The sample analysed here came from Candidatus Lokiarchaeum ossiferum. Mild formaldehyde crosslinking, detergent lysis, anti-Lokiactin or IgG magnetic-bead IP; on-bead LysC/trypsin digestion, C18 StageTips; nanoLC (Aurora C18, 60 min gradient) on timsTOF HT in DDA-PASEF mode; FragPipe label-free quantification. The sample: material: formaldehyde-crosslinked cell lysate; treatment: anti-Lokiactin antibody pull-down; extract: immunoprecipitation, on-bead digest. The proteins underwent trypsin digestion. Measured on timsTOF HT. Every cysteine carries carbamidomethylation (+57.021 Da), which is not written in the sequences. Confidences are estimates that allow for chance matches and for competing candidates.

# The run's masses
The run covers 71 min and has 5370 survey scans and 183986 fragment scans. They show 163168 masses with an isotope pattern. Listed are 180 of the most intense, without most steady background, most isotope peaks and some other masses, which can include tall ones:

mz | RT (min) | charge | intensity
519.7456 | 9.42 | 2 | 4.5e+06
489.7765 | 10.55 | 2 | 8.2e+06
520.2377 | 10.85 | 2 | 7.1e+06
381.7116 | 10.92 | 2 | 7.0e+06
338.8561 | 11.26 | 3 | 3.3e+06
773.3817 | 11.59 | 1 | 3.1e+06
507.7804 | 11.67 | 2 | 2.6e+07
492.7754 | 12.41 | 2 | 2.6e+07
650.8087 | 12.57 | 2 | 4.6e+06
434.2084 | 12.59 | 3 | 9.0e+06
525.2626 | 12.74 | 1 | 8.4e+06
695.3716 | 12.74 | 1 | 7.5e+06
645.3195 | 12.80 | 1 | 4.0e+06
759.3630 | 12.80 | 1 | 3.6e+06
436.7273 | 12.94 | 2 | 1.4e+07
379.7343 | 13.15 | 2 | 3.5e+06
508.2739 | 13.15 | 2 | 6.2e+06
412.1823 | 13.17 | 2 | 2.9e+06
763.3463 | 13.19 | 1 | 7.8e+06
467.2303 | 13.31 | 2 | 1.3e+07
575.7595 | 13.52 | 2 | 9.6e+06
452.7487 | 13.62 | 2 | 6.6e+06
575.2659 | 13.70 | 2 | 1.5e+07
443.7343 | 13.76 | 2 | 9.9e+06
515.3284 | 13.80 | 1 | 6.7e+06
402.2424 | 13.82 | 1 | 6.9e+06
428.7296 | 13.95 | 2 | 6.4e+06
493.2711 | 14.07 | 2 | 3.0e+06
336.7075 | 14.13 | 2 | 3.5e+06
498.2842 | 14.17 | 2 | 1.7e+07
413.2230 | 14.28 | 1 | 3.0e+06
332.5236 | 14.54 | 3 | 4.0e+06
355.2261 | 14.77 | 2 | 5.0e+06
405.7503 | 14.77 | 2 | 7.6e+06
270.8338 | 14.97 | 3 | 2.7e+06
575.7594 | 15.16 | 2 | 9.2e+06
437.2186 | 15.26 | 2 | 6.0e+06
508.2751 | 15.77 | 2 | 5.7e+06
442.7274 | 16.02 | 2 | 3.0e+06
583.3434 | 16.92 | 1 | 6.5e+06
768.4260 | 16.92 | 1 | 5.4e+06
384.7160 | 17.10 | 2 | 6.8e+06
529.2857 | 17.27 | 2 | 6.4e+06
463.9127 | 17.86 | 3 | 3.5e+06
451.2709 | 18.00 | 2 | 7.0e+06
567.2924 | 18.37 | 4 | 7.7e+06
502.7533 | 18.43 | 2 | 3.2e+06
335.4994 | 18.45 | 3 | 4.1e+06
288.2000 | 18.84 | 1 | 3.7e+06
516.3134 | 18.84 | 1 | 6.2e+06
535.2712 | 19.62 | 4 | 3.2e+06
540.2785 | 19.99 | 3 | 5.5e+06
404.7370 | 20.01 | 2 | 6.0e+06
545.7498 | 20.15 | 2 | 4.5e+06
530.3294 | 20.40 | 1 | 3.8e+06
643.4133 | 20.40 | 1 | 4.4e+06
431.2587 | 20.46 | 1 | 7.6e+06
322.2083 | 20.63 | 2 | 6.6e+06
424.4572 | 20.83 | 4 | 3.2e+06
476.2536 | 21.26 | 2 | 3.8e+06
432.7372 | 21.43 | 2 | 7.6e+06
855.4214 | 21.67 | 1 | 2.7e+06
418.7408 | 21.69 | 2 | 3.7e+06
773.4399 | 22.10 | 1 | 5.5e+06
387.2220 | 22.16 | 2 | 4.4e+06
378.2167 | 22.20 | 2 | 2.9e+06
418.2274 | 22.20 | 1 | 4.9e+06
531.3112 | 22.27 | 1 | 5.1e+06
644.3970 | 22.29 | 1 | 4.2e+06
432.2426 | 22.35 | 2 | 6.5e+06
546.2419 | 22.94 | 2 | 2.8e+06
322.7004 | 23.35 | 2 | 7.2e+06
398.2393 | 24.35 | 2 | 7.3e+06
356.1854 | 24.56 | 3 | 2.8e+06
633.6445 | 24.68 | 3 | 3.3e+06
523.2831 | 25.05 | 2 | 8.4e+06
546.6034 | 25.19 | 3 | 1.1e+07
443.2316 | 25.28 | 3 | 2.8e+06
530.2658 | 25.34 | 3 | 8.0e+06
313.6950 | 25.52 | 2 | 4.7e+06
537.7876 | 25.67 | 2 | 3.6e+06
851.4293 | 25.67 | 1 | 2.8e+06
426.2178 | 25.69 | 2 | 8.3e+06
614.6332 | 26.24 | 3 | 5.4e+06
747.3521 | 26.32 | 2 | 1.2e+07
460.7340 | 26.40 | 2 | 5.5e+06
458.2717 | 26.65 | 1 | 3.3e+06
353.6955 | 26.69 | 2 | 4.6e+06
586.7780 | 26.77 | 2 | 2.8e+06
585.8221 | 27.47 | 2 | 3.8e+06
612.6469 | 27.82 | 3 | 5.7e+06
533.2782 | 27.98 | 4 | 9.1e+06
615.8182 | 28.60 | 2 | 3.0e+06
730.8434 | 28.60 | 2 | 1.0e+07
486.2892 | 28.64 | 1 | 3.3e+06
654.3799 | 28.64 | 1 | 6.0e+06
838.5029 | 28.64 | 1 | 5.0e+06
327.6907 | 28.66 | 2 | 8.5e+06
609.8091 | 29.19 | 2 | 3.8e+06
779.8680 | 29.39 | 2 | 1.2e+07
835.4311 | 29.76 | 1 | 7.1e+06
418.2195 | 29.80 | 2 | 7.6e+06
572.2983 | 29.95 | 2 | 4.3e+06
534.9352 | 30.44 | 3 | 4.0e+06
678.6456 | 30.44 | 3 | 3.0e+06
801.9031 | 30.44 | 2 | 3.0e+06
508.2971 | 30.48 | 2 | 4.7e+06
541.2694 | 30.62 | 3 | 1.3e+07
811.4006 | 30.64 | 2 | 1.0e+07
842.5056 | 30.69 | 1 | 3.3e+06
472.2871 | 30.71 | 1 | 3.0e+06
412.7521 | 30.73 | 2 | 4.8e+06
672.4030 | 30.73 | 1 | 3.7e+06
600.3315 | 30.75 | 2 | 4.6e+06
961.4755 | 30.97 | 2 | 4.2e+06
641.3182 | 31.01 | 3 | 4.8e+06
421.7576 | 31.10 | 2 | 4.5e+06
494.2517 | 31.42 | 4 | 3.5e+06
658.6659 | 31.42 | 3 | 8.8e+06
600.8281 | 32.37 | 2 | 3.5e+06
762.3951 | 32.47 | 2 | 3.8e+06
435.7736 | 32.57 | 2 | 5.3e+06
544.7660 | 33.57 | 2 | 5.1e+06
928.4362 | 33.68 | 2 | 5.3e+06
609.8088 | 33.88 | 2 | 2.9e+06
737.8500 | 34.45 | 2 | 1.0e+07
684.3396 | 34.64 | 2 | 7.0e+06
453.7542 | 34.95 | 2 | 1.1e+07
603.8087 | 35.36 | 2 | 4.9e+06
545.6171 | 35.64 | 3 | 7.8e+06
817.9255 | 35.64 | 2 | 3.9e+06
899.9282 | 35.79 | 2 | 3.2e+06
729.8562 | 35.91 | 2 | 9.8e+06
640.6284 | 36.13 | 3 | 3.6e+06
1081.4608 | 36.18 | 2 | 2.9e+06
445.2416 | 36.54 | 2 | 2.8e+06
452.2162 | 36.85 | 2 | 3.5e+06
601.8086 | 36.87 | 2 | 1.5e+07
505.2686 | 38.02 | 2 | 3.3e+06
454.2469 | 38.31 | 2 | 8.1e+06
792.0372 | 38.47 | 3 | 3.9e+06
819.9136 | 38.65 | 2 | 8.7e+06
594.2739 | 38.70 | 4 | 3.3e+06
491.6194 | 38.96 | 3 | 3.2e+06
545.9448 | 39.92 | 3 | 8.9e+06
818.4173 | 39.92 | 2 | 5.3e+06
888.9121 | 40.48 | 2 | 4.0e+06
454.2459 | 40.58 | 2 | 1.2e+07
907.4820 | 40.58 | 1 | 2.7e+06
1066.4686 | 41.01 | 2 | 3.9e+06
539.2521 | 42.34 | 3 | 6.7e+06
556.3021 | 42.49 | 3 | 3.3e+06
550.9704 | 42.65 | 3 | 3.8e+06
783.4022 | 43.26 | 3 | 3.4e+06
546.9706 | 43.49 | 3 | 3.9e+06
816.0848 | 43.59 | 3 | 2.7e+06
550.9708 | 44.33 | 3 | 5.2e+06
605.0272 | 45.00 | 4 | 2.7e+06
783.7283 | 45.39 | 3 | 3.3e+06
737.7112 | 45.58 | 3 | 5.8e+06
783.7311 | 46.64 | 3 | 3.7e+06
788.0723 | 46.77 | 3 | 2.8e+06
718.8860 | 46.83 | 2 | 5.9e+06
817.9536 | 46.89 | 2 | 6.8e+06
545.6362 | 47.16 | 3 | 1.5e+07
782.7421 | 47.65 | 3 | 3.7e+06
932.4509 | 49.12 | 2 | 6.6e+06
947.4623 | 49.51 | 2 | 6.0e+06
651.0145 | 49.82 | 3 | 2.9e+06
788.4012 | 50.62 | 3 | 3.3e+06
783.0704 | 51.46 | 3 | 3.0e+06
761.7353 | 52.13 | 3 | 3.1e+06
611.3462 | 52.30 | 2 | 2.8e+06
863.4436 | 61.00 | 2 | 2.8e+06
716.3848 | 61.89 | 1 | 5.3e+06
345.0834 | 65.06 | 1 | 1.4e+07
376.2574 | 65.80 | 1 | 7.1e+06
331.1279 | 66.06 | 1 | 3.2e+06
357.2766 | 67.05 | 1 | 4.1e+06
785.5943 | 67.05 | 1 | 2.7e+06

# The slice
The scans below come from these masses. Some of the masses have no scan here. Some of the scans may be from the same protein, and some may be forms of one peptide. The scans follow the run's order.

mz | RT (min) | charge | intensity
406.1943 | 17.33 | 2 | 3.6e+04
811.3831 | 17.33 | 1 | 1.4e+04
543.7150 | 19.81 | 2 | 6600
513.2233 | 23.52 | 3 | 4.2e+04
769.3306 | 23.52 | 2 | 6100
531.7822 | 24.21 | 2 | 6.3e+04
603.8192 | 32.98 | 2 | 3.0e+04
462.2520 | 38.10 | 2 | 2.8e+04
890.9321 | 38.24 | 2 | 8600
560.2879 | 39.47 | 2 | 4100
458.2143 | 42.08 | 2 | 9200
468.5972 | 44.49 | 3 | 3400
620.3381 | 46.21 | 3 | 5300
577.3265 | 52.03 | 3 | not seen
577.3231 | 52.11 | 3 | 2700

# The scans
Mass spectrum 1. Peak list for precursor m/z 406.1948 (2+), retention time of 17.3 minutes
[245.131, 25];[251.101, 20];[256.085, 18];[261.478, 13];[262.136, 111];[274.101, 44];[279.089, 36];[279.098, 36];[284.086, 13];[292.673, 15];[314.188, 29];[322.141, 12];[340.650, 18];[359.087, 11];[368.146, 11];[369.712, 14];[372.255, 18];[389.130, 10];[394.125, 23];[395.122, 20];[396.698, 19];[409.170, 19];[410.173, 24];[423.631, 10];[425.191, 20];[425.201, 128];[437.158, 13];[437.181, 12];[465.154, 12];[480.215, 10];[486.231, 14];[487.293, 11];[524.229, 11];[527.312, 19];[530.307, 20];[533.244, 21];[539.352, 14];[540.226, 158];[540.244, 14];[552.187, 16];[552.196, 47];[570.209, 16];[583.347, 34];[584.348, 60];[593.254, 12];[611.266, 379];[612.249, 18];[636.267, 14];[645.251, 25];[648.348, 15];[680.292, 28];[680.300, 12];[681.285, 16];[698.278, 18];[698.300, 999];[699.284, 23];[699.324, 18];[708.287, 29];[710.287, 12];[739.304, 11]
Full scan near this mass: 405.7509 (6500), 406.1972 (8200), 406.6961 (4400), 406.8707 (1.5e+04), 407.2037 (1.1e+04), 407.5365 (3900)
Candidates, best first:
#1 ISADYDK - 0.99
Protein: Formate dehydrogenase subunit beta (NEF87_000179, A0ABY6HMU2)
Peak identities: 251.101 -> internal-DY-CO | 262.136 -> y2 | 274.101 -> internal-SAD | 279.098 -> internal-DY | 340.650 -> y6-H2O++ | 394.125 -> internal-DYD | 425.201 -> y3 | 540.226 -> y4 | 593.254 -> y5-H2O | 611.266 -> y5 | 680.292 -> y6-H2O | 681.285 -> y6-NH3 | 698.300 -> y6

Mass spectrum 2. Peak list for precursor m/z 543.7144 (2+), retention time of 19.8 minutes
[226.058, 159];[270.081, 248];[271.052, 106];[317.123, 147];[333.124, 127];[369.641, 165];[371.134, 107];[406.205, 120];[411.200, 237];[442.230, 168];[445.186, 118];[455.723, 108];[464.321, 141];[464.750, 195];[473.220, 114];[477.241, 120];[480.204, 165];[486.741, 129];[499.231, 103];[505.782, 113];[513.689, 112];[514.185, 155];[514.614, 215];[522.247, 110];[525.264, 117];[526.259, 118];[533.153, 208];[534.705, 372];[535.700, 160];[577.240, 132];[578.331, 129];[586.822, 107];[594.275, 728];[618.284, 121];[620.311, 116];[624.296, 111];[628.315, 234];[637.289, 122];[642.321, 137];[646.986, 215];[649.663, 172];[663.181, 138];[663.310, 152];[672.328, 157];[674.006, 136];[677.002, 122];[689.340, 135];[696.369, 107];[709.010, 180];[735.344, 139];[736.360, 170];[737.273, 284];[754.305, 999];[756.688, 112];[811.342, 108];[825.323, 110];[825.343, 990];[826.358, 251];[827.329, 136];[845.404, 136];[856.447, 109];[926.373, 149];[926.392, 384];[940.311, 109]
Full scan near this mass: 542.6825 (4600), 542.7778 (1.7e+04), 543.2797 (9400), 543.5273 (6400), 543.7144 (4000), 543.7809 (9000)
Candidates, best first:
#1 CTACGMCVK - 0.99
Protein: Formate dehydrogenase subunit beta (NEF87_000179, A0ABY6HMU2)
Peak identities: 333.124 -> b3 | 534.705 -> prec-H2O++ | 594.275 -> y5 | 737.273 -> y6-NH3 | 754.305 -> y6 | 825.343 -> y7 | 926.392 -> y8 | 940.311 -> b8

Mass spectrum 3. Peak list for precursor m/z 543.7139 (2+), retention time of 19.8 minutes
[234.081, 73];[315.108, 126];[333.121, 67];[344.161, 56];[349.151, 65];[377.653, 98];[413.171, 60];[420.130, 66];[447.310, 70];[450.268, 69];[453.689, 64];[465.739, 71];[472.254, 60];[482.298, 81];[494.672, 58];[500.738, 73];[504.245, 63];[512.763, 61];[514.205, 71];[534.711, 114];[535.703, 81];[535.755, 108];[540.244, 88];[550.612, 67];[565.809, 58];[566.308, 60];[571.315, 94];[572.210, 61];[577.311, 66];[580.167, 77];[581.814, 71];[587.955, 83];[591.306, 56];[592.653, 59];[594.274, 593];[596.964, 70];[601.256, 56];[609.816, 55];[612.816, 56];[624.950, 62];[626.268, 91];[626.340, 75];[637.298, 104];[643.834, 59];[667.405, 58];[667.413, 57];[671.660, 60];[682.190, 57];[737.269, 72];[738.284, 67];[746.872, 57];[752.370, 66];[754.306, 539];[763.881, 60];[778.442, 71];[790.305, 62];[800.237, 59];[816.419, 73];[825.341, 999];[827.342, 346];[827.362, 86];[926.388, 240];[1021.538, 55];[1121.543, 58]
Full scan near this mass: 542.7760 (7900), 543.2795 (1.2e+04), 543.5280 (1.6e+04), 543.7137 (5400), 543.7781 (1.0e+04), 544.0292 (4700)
Same precursor as scan 2 and at about the same time. Shared peaks include that scan's b3, y5, y6, y7 and y8.
Candidates, best first:
#1 CTACGMCVK - 0.98
Protein: Formate dehydrogenase subunit beta (NEF87_000179, A0ABY6HMU2)
Peak identities: 315.108 -> b3-H2O | 333.121 -> b3 | 377.653 -> y6++ | 413.171 -> y7++ | 534.711 -> prec-H2O++ | 594.274 -> y5 | 737.269 -> y6-NH3 | 754.306 -> y6 | 825.341 -> y7 | 926.388 -> y8

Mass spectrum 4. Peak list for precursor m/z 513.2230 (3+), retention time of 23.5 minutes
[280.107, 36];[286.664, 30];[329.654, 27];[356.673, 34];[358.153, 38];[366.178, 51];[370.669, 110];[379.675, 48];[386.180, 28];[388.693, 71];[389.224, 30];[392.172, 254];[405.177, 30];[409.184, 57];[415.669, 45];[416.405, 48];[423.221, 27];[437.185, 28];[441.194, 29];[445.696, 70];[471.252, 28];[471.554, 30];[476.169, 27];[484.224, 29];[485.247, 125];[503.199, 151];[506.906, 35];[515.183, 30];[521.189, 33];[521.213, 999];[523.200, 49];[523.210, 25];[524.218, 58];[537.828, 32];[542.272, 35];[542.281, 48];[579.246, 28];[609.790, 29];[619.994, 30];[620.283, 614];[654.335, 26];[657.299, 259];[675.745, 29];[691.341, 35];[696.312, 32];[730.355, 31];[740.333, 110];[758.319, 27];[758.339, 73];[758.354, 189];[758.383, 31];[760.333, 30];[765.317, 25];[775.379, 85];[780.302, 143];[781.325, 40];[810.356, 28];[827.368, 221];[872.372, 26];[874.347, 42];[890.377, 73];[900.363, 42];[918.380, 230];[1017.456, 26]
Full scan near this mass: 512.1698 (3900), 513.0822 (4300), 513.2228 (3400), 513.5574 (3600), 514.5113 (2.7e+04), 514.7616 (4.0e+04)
Candidates, best first:
#1 FTHVGDTCVECGR - 0.99
Protein: Formate dehydrogenase subunit beta (NEF87_000179, A0ABY6HMU2)
Peak identities: 370.669 -> b7-H2O++ | 379.675 -> b7++ | 386.180 -> b3 | 392.172 -> y3 | 409.184 -> internal-HVGD | 485.247 -> b4 | 503.199 -> y4-H2O | 521.213 -> y4 | 542.272 -> b5 | 620.283 -> y5 | 657.299 -> b6 | 730.355 -> a7 | 740.333 -> b7-H2O | 758.354 -> b7 | 780.302 -> y6 | 890.377 -> a8 | 900.363 -> b8-H2O | 918.380 -> b8 | 1017.456 -> b9

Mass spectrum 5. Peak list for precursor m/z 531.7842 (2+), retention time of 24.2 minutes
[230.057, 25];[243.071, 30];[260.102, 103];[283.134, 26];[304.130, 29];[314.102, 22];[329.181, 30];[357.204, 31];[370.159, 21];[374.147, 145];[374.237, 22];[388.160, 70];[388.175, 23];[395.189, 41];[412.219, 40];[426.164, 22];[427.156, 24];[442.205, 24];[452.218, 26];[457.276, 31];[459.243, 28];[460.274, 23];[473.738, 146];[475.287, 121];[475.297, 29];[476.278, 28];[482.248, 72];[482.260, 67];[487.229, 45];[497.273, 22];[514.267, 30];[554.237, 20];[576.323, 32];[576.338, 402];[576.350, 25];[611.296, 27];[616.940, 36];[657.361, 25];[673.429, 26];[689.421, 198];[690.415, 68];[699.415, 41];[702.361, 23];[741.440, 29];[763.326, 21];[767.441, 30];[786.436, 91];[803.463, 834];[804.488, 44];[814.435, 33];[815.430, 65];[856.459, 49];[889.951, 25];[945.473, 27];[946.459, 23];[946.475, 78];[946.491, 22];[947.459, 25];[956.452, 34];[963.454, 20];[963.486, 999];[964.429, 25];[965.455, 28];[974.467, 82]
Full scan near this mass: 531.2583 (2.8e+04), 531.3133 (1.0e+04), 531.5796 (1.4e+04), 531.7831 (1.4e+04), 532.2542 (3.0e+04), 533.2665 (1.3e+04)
Candidates, best first:
#1 VCNLTTQVK - 0.99
Protein: Formate dehydrogenase subunit beta (NEF87_000179, A0ABY6HMU2)
Peak identities: 260.102 -> b2 | 329.181 -> internal-NLT | 374.147 -> b3 | 374.237 -> y3 | 388.160 -> internal-CNL | 457.276 -> y4-H2O | 473.738 -> y8-NH3++ | 475.287 -> y4 | 482.248 -> y8++ | 487.229 -> b4 | 576.338 -> y5 | 689.421 -> y6 | 786.436 -> y7-NH3 | 803.463 -> y7 | 945.473 -> y8-H2O | 946.459 -> y8-NH3 | 947.459 -> y8-NH3 isotope | 963.486 -> y8

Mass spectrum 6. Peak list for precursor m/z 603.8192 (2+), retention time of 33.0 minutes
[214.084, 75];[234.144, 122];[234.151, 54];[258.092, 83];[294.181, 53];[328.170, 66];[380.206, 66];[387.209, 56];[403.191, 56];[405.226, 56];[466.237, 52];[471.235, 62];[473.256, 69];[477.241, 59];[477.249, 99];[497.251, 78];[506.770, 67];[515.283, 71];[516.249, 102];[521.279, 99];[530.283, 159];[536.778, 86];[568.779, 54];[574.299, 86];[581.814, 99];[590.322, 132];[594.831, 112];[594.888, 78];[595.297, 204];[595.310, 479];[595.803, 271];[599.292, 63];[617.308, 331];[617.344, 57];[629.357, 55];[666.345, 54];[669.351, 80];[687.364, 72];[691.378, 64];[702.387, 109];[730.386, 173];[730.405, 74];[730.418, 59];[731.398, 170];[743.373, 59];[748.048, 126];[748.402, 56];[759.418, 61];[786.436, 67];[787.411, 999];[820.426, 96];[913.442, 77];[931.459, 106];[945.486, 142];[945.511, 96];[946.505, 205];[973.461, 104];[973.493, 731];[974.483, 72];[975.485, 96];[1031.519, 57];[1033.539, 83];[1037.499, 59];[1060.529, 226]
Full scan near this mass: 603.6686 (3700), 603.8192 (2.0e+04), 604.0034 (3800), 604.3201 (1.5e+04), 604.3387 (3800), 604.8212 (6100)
Candidates, best first:
#1 RMVETLGWSK - 0.99
Protein: Formate dehydrogenase subunit beta (NEF87_000179, A0ABY6HMU2)
Peak identities: 234.144 -> y2 | 403.191 -> y3-NH3 | 477.249 -> y4 | 590.322 -> y5 | 595.310 -> prec-NH3++ | 599.292 -> b5-H2O | 617.308 -> b5 | 691.378 -> y6 | 730.386 -> b6 | 759.418 -> a7 | 787.411 -> b7 | 820.426 -> y7 | 973.493 -> b8 | 1060.529 -> b9

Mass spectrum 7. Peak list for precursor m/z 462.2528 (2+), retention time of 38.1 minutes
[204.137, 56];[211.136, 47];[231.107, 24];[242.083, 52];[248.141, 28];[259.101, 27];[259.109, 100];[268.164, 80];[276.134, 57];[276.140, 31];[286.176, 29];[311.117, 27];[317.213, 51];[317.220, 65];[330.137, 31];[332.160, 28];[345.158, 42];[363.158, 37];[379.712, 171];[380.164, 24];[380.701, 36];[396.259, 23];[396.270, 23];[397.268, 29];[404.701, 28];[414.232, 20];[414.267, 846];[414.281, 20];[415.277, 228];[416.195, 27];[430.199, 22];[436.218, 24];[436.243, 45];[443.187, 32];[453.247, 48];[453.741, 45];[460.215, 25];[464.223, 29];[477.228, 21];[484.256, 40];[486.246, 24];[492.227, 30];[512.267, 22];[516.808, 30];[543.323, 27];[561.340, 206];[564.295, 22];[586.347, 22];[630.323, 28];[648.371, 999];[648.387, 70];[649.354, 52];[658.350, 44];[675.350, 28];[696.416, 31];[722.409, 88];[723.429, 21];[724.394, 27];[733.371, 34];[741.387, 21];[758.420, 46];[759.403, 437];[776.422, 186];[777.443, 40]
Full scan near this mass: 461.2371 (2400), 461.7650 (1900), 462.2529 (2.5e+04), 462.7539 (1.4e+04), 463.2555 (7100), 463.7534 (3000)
Candidates, best first:
#1 FQSFPLGK - 0.99
Protein: Formate dehydrogenase subunit beta (NEF87_000179, A0ABY6HMU2)
Peak identities: 204.137 -> y2 | 248.141 -> a2 | 259.109 -> b2-NH3 | 268.164 -> internal-PLG | 276.134 -> b2 | 317.220 -> y3 | 332.160 -> internal-SFP | 345.158 -> b3-H2O | 379.712 -> y7-H2O++ | 396.259 -> y4-H2O | 414.267 -> y4 | 453.247 -> prec-H2O++ | 453.741 -> prec-NH3++ | 492.227 -> b4-H2O | 561.340 -> y5 | 648.371 -> y6 | 758.420 -> y7-H2O | 759.403 -> y7-NH3 | 776.422 -> y7

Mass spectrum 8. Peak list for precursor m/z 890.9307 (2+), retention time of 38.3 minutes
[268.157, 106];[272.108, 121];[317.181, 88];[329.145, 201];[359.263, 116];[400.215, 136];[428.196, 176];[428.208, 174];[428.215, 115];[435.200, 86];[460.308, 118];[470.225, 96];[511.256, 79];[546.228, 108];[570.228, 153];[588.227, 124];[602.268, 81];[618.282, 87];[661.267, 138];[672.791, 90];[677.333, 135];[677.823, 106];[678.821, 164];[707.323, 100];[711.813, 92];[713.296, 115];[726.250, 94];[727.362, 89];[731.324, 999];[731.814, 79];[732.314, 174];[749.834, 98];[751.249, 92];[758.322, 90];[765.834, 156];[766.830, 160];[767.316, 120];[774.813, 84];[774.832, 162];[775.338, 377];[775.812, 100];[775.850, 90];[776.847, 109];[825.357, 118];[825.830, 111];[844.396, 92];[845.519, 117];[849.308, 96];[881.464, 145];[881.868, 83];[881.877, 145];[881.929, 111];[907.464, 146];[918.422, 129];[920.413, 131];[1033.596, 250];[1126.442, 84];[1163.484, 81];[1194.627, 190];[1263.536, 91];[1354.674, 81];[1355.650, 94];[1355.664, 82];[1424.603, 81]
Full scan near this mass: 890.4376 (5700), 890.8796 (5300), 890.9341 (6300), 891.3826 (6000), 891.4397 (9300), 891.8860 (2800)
Candidates, best first:
#1 AAADVCCTSSNALTIVK - 0.90
Protein: Quinolinate synthase (NEF87_000739, A0ABY6HLR3)
Peak identities: 329.145 -> b4 | 359.263 -> y3 | 428.215 -> b5 | 460.308 -> y4 | 570.228 -> b6-H2O | 677.333 -> y12++ | 775.850 -> y14-NH3++ | 845.519 -> y8 | 849.308 -> b8 | 881.929 -> prec-H2O++ | 1033.596 -> y10

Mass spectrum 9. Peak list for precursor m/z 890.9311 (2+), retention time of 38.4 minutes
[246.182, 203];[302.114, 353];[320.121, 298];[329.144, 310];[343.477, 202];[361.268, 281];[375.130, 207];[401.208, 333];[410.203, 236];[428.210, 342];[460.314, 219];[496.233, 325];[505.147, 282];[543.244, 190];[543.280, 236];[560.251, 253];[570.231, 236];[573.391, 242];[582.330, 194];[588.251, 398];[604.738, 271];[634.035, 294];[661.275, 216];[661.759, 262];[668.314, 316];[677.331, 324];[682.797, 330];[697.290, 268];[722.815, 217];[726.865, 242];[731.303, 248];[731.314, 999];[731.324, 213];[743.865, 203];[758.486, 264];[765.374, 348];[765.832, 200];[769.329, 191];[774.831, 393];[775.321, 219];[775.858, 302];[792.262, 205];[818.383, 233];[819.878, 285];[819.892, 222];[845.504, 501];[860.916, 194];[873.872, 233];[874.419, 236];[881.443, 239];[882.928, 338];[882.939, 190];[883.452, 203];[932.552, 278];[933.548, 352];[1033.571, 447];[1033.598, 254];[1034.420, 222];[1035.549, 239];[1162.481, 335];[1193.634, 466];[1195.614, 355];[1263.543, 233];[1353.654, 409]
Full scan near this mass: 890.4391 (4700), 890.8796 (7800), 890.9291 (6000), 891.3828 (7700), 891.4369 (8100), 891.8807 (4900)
The same precursor as scan 8 and at about the same time. Shared peaks include that scan's b4, b5, y4, y8, y10 and y12++.
Candidates, best first:
#1 AAADVCCTSSNALTIVK - 0.99
Protein: Quinolinate synthase (NEF87_000739, A0ABY6HLR3)
Peak identities: 246.182 -> y2 | 329.144 -> b4 | 410.203 -> b5-H2O | 428.210 -> b5 | 460.314 -> y4 | 560.251 -> a6 | 570.231 -> b6-H2O | 573.391 -> y5 | 588.251 -> b6 | 668.314 -> y12-H2O++ | 677.331 -> y12++ | 726.865 -> y13++ | 758.486 -> y7 | 775.858 -> y14-NH3++ | 819.892 -> y15++ | 845.504 -> y8 | 932.552 -> y9 | 1033.598 -> y10 | 1193.634 -> y11 | 1353.654 -> y12

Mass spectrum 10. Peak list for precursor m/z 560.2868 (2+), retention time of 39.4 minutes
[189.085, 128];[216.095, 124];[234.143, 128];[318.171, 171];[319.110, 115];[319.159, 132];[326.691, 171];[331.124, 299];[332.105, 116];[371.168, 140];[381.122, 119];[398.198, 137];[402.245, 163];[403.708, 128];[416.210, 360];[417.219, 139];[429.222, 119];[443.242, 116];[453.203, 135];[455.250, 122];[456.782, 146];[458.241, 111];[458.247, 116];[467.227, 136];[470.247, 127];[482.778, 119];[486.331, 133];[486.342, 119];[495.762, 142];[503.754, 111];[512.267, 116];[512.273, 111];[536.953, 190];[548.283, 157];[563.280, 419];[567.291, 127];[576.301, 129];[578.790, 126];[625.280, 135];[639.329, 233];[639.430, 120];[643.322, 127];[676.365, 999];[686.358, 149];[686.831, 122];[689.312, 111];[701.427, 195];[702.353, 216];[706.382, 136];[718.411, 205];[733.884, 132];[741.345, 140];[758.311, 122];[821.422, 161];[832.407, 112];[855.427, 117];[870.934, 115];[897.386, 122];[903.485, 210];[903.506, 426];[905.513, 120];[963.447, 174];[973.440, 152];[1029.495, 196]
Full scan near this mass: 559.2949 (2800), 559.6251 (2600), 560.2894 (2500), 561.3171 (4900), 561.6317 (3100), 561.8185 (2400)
Candidates, best first:
#1 TDNILFGPDK - 0.99
Protein: Quinolinate synthase (NEF87_000739, A0ABY6HLR3)
Peak identities: 189.085 -> a2 | 331.124 -> b3 | 398.198 -> y4-H2O | 416.210 -> y4 | 443.242 -> y8-H2O++ | 563.280 -> y5 | 676.365 -> y6 | 686.358 -> b6-H2O | 903.485 -> y8

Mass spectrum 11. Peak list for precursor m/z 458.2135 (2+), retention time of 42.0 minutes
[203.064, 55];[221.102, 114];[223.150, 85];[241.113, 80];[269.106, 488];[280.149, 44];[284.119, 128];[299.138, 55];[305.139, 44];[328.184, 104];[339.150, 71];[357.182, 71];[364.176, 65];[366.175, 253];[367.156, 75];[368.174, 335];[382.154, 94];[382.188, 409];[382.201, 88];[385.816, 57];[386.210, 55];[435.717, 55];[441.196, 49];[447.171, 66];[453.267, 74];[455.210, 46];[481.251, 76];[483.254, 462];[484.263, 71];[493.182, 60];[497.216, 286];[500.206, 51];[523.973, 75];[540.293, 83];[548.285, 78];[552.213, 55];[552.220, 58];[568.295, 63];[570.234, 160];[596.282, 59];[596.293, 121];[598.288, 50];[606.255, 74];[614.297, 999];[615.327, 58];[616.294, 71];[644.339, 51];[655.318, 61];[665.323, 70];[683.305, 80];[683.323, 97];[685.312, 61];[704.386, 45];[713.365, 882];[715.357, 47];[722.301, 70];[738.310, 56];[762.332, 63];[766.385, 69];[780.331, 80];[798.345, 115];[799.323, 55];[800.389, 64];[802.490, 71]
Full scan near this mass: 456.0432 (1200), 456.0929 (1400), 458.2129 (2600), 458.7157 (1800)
Candidates, best first:
#1 DSVMHLDV - 0.99
Protein: Formate dehydrogenase subunit beta (NEF87_000179, A0ABY6HMU2)
Peak identities: 203.064 -> b2 | 241.113 -> internal-MH-CO | 269.106 -> internal-MH | 284.119 -> b3-H2O | 328.184 -> y3-H2O | 357.182 -> y6++ | 366.175 -> internal-HLD | 368.174 -> internal-VMH | 382.188 -> internal-MHL | 455.210 -> internal-SVMH | 483.254 -> y4 | 497.216 -> internal-MHLD | 552.220 -> b5-H2O | 570.234 -> b5 | 596.282 -> y5-H2O | 614.297 -> y5 | 655.318 -> a6 | 683.323 -> b6 | 713.365 -> y6 | 780.331 -> b7-H2O | 798.345 -> b7 | 800.389 -> y7

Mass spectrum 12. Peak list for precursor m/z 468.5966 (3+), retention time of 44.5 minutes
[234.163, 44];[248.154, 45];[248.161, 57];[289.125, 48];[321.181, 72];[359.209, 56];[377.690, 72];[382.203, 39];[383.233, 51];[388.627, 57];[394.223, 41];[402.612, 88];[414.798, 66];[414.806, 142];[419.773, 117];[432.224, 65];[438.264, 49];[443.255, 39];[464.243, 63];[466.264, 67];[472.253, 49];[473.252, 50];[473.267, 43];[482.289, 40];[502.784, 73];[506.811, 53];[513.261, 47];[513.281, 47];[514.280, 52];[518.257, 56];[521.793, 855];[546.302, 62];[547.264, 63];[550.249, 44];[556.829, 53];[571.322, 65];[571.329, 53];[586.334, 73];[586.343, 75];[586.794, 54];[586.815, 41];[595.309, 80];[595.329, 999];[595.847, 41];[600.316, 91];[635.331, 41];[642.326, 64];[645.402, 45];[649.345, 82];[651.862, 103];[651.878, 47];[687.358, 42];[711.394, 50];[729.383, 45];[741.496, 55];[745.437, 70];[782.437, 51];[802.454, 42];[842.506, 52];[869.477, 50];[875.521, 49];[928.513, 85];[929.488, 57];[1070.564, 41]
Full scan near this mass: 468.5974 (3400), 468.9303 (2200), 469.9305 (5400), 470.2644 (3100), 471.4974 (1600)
Candidates, best first:
#1 NVVSEILSGTEKK - 0.90
Protein: Formate dehydrogenase subunit beta (NEF87_000179, A0ABY6HMU2)
Peak identities: 438.264 -> y8++ | 502.784 -> y9++ | 546.302 -> y10++ | 875.521 -> y8

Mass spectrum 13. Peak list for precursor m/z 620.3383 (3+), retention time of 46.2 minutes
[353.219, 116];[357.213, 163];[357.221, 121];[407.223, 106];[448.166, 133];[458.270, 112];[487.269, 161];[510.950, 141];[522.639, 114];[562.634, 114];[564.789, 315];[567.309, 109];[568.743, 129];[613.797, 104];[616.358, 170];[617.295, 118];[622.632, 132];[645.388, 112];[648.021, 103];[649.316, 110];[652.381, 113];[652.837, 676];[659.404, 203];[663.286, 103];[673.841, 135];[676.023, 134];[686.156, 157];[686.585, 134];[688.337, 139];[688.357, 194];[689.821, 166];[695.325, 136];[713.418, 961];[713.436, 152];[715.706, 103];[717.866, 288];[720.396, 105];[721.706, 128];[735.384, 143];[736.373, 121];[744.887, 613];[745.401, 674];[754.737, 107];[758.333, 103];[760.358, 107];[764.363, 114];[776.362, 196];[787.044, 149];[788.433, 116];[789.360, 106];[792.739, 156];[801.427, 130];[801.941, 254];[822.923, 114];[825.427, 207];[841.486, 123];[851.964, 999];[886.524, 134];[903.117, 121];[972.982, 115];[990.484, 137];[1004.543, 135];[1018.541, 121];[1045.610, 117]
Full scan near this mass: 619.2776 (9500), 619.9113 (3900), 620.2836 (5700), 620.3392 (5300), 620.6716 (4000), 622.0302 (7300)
Candidates, best first:
#1 GVTILAHYYQPLEVQK - 0.99
Protein: Quinolinate synthase (NEF87_000739, A0ABY6HLR3)
Peak identities: 353.219 -> b4-H2O | 357.213 -> y6++ | 564.789 -> b10-H2O++ | 616.358 -> y5 | 652.837 -> y10++ | 688.357 -> y11++ | 713.418 -> y6 | 736.373 -> y12-NH3++ | 744.887 -> y12++ | 801.427 -> y13++ | 841.486 -> y7 | 851.964 -> y14++ | 1004.543 -> y8 | 1018.541 -> b9

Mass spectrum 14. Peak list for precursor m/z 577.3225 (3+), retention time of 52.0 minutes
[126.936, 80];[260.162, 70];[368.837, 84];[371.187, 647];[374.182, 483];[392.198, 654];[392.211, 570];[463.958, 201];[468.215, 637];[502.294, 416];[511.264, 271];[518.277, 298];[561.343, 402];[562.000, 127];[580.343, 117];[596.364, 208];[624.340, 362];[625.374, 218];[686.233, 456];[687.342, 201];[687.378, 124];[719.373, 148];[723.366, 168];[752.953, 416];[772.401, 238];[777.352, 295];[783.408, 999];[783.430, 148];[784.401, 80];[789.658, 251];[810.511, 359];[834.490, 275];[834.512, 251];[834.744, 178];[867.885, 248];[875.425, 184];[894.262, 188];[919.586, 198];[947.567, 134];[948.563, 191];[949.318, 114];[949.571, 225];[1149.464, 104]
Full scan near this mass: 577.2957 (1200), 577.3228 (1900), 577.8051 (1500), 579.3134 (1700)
Candidates, best first:
#1 YHPILPLIPPAEVDR - 0.90
Protein: Glycoside hydrolase family 57 N-terminal domain-containing protein (NEF87_003533, A0ABY6HUQ6)
Peak identities: 392.198 -> y7++ | 511.264 -> b4 | 624.340 -> b5 | 783.408 -> y7 | 834.490 -> b7 | 947.567 -> b8

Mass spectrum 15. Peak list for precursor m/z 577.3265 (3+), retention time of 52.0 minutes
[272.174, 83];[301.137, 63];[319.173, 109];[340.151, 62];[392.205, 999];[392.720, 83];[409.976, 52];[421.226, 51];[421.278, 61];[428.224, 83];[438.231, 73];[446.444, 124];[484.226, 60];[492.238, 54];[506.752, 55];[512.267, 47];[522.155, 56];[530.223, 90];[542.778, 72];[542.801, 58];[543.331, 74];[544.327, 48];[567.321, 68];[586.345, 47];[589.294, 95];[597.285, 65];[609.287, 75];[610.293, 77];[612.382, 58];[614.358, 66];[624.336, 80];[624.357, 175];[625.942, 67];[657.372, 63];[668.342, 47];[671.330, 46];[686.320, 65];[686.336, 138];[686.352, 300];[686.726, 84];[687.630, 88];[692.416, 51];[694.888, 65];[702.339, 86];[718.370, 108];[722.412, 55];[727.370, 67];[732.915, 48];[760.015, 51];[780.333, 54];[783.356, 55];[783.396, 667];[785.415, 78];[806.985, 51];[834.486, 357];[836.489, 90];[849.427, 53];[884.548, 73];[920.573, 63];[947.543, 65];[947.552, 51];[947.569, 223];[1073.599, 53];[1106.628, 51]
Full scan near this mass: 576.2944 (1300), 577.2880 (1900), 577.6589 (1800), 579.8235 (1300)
Same precursor as scan 14 and at about the same time. Recurring here: that scan's b7, b8, y7 and y7++.
Candidates, best first:
#1 YHPILPLIPPAEVDR - 0.90
Protein: Glycoside hydrolase family 57 N-terminal domain-containing protein (NEF87_003533, A0ABY6HUQ6)
Peak identities: 392.205 -> y7++ | 589.294 -> y5 | 609.287 -> internal-PPAEVD | 624.357 -> b5 | 668.342 -> y6-H2O | 686.352 -> y6 | 783.396 -> y7 | 834.486 -> b7 | 947.569 -> b8 | 1106.628 -> y10

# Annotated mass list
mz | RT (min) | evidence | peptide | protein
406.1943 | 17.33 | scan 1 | ISADYDK | Formate dehydrogenase subunit beta (A0ABY6HMU2)
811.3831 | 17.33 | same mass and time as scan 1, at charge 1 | ISADYDK | Formate dehydrogenase subunit beta (A0ABY6HMU2)
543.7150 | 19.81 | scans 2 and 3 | CTACGMCVK | Formate dehydrogenase subunit beta (A0ABY6HMU2)
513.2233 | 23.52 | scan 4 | FTHVGDTCVECGR | Formate dehydrogenase subunit beta (A0ABY6HMU2)
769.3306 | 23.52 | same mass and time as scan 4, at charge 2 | FTHVGDTCVECGR | Formate dehydrogenase subunit beta (A0ABY6HMU2)
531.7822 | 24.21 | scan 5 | VCNLTTQVK | Formate dehydrogenase subunit beta (A0ABY6HMU2)
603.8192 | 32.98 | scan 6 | RMVETLGWSK | Formate dehydrogenase subunit beta (A0ABY6HMU2)
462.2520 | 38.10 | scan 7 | FQSFPLGK | Formate dehydrogenase subunit beta (A0ABY6HMU2)
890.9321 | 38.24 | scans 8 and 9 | AAADVCCTSSNALTIVK | Quinolinate synthase (A0ABY6HLR3)
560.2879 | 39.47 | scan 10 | TDNILFGPDK | Quinolinate synthase (A0ABY6HLR3)
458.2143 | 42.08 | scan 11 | DSVMHLDV | Formate dehydrogenase subunit beta (A0ABY6HMU2)
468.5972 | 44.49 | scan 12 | NVVSEILSGTEKK | Formate dehydrogenase subunit beta (A0ABY6HMU2)
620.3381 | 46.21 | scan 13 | GVTILAHYYQPLEVQK | Quinolinate synthase (A0ABY6HLR3)
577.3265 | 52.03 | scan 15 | YHPILPLIPPAEVDR | Glycoside hydrolase family 57 N-terminal domain-containing protein (A0ABY6HUQ6)
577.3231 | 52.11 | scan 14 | YHPILPLIPPAEVDR | Glycoside hydrolase family 57 N-terminal domain-containing protein (A0ABY6HUQ6)

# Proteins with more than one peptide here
- Scans 1, 2, 3, 4, 5, 6, 7, 11 and 12: 8 peptides of Formate dehydrogenase subunit beta (NEF87_000179, A0ABY6HMU2). These scans cover residues 21-33, 158-165, 211-220, 227-233, 266-274, 283-291, 305-317 and 353-360 of its 360 residues.
- Scans 8, 9, 10 and 13: 3 peptides of Quinolinate synthase (NEF87_000739, A0ABY6HLR3). These scans cover residues 15-30, 119-135 and 143-152 of its 313 residues.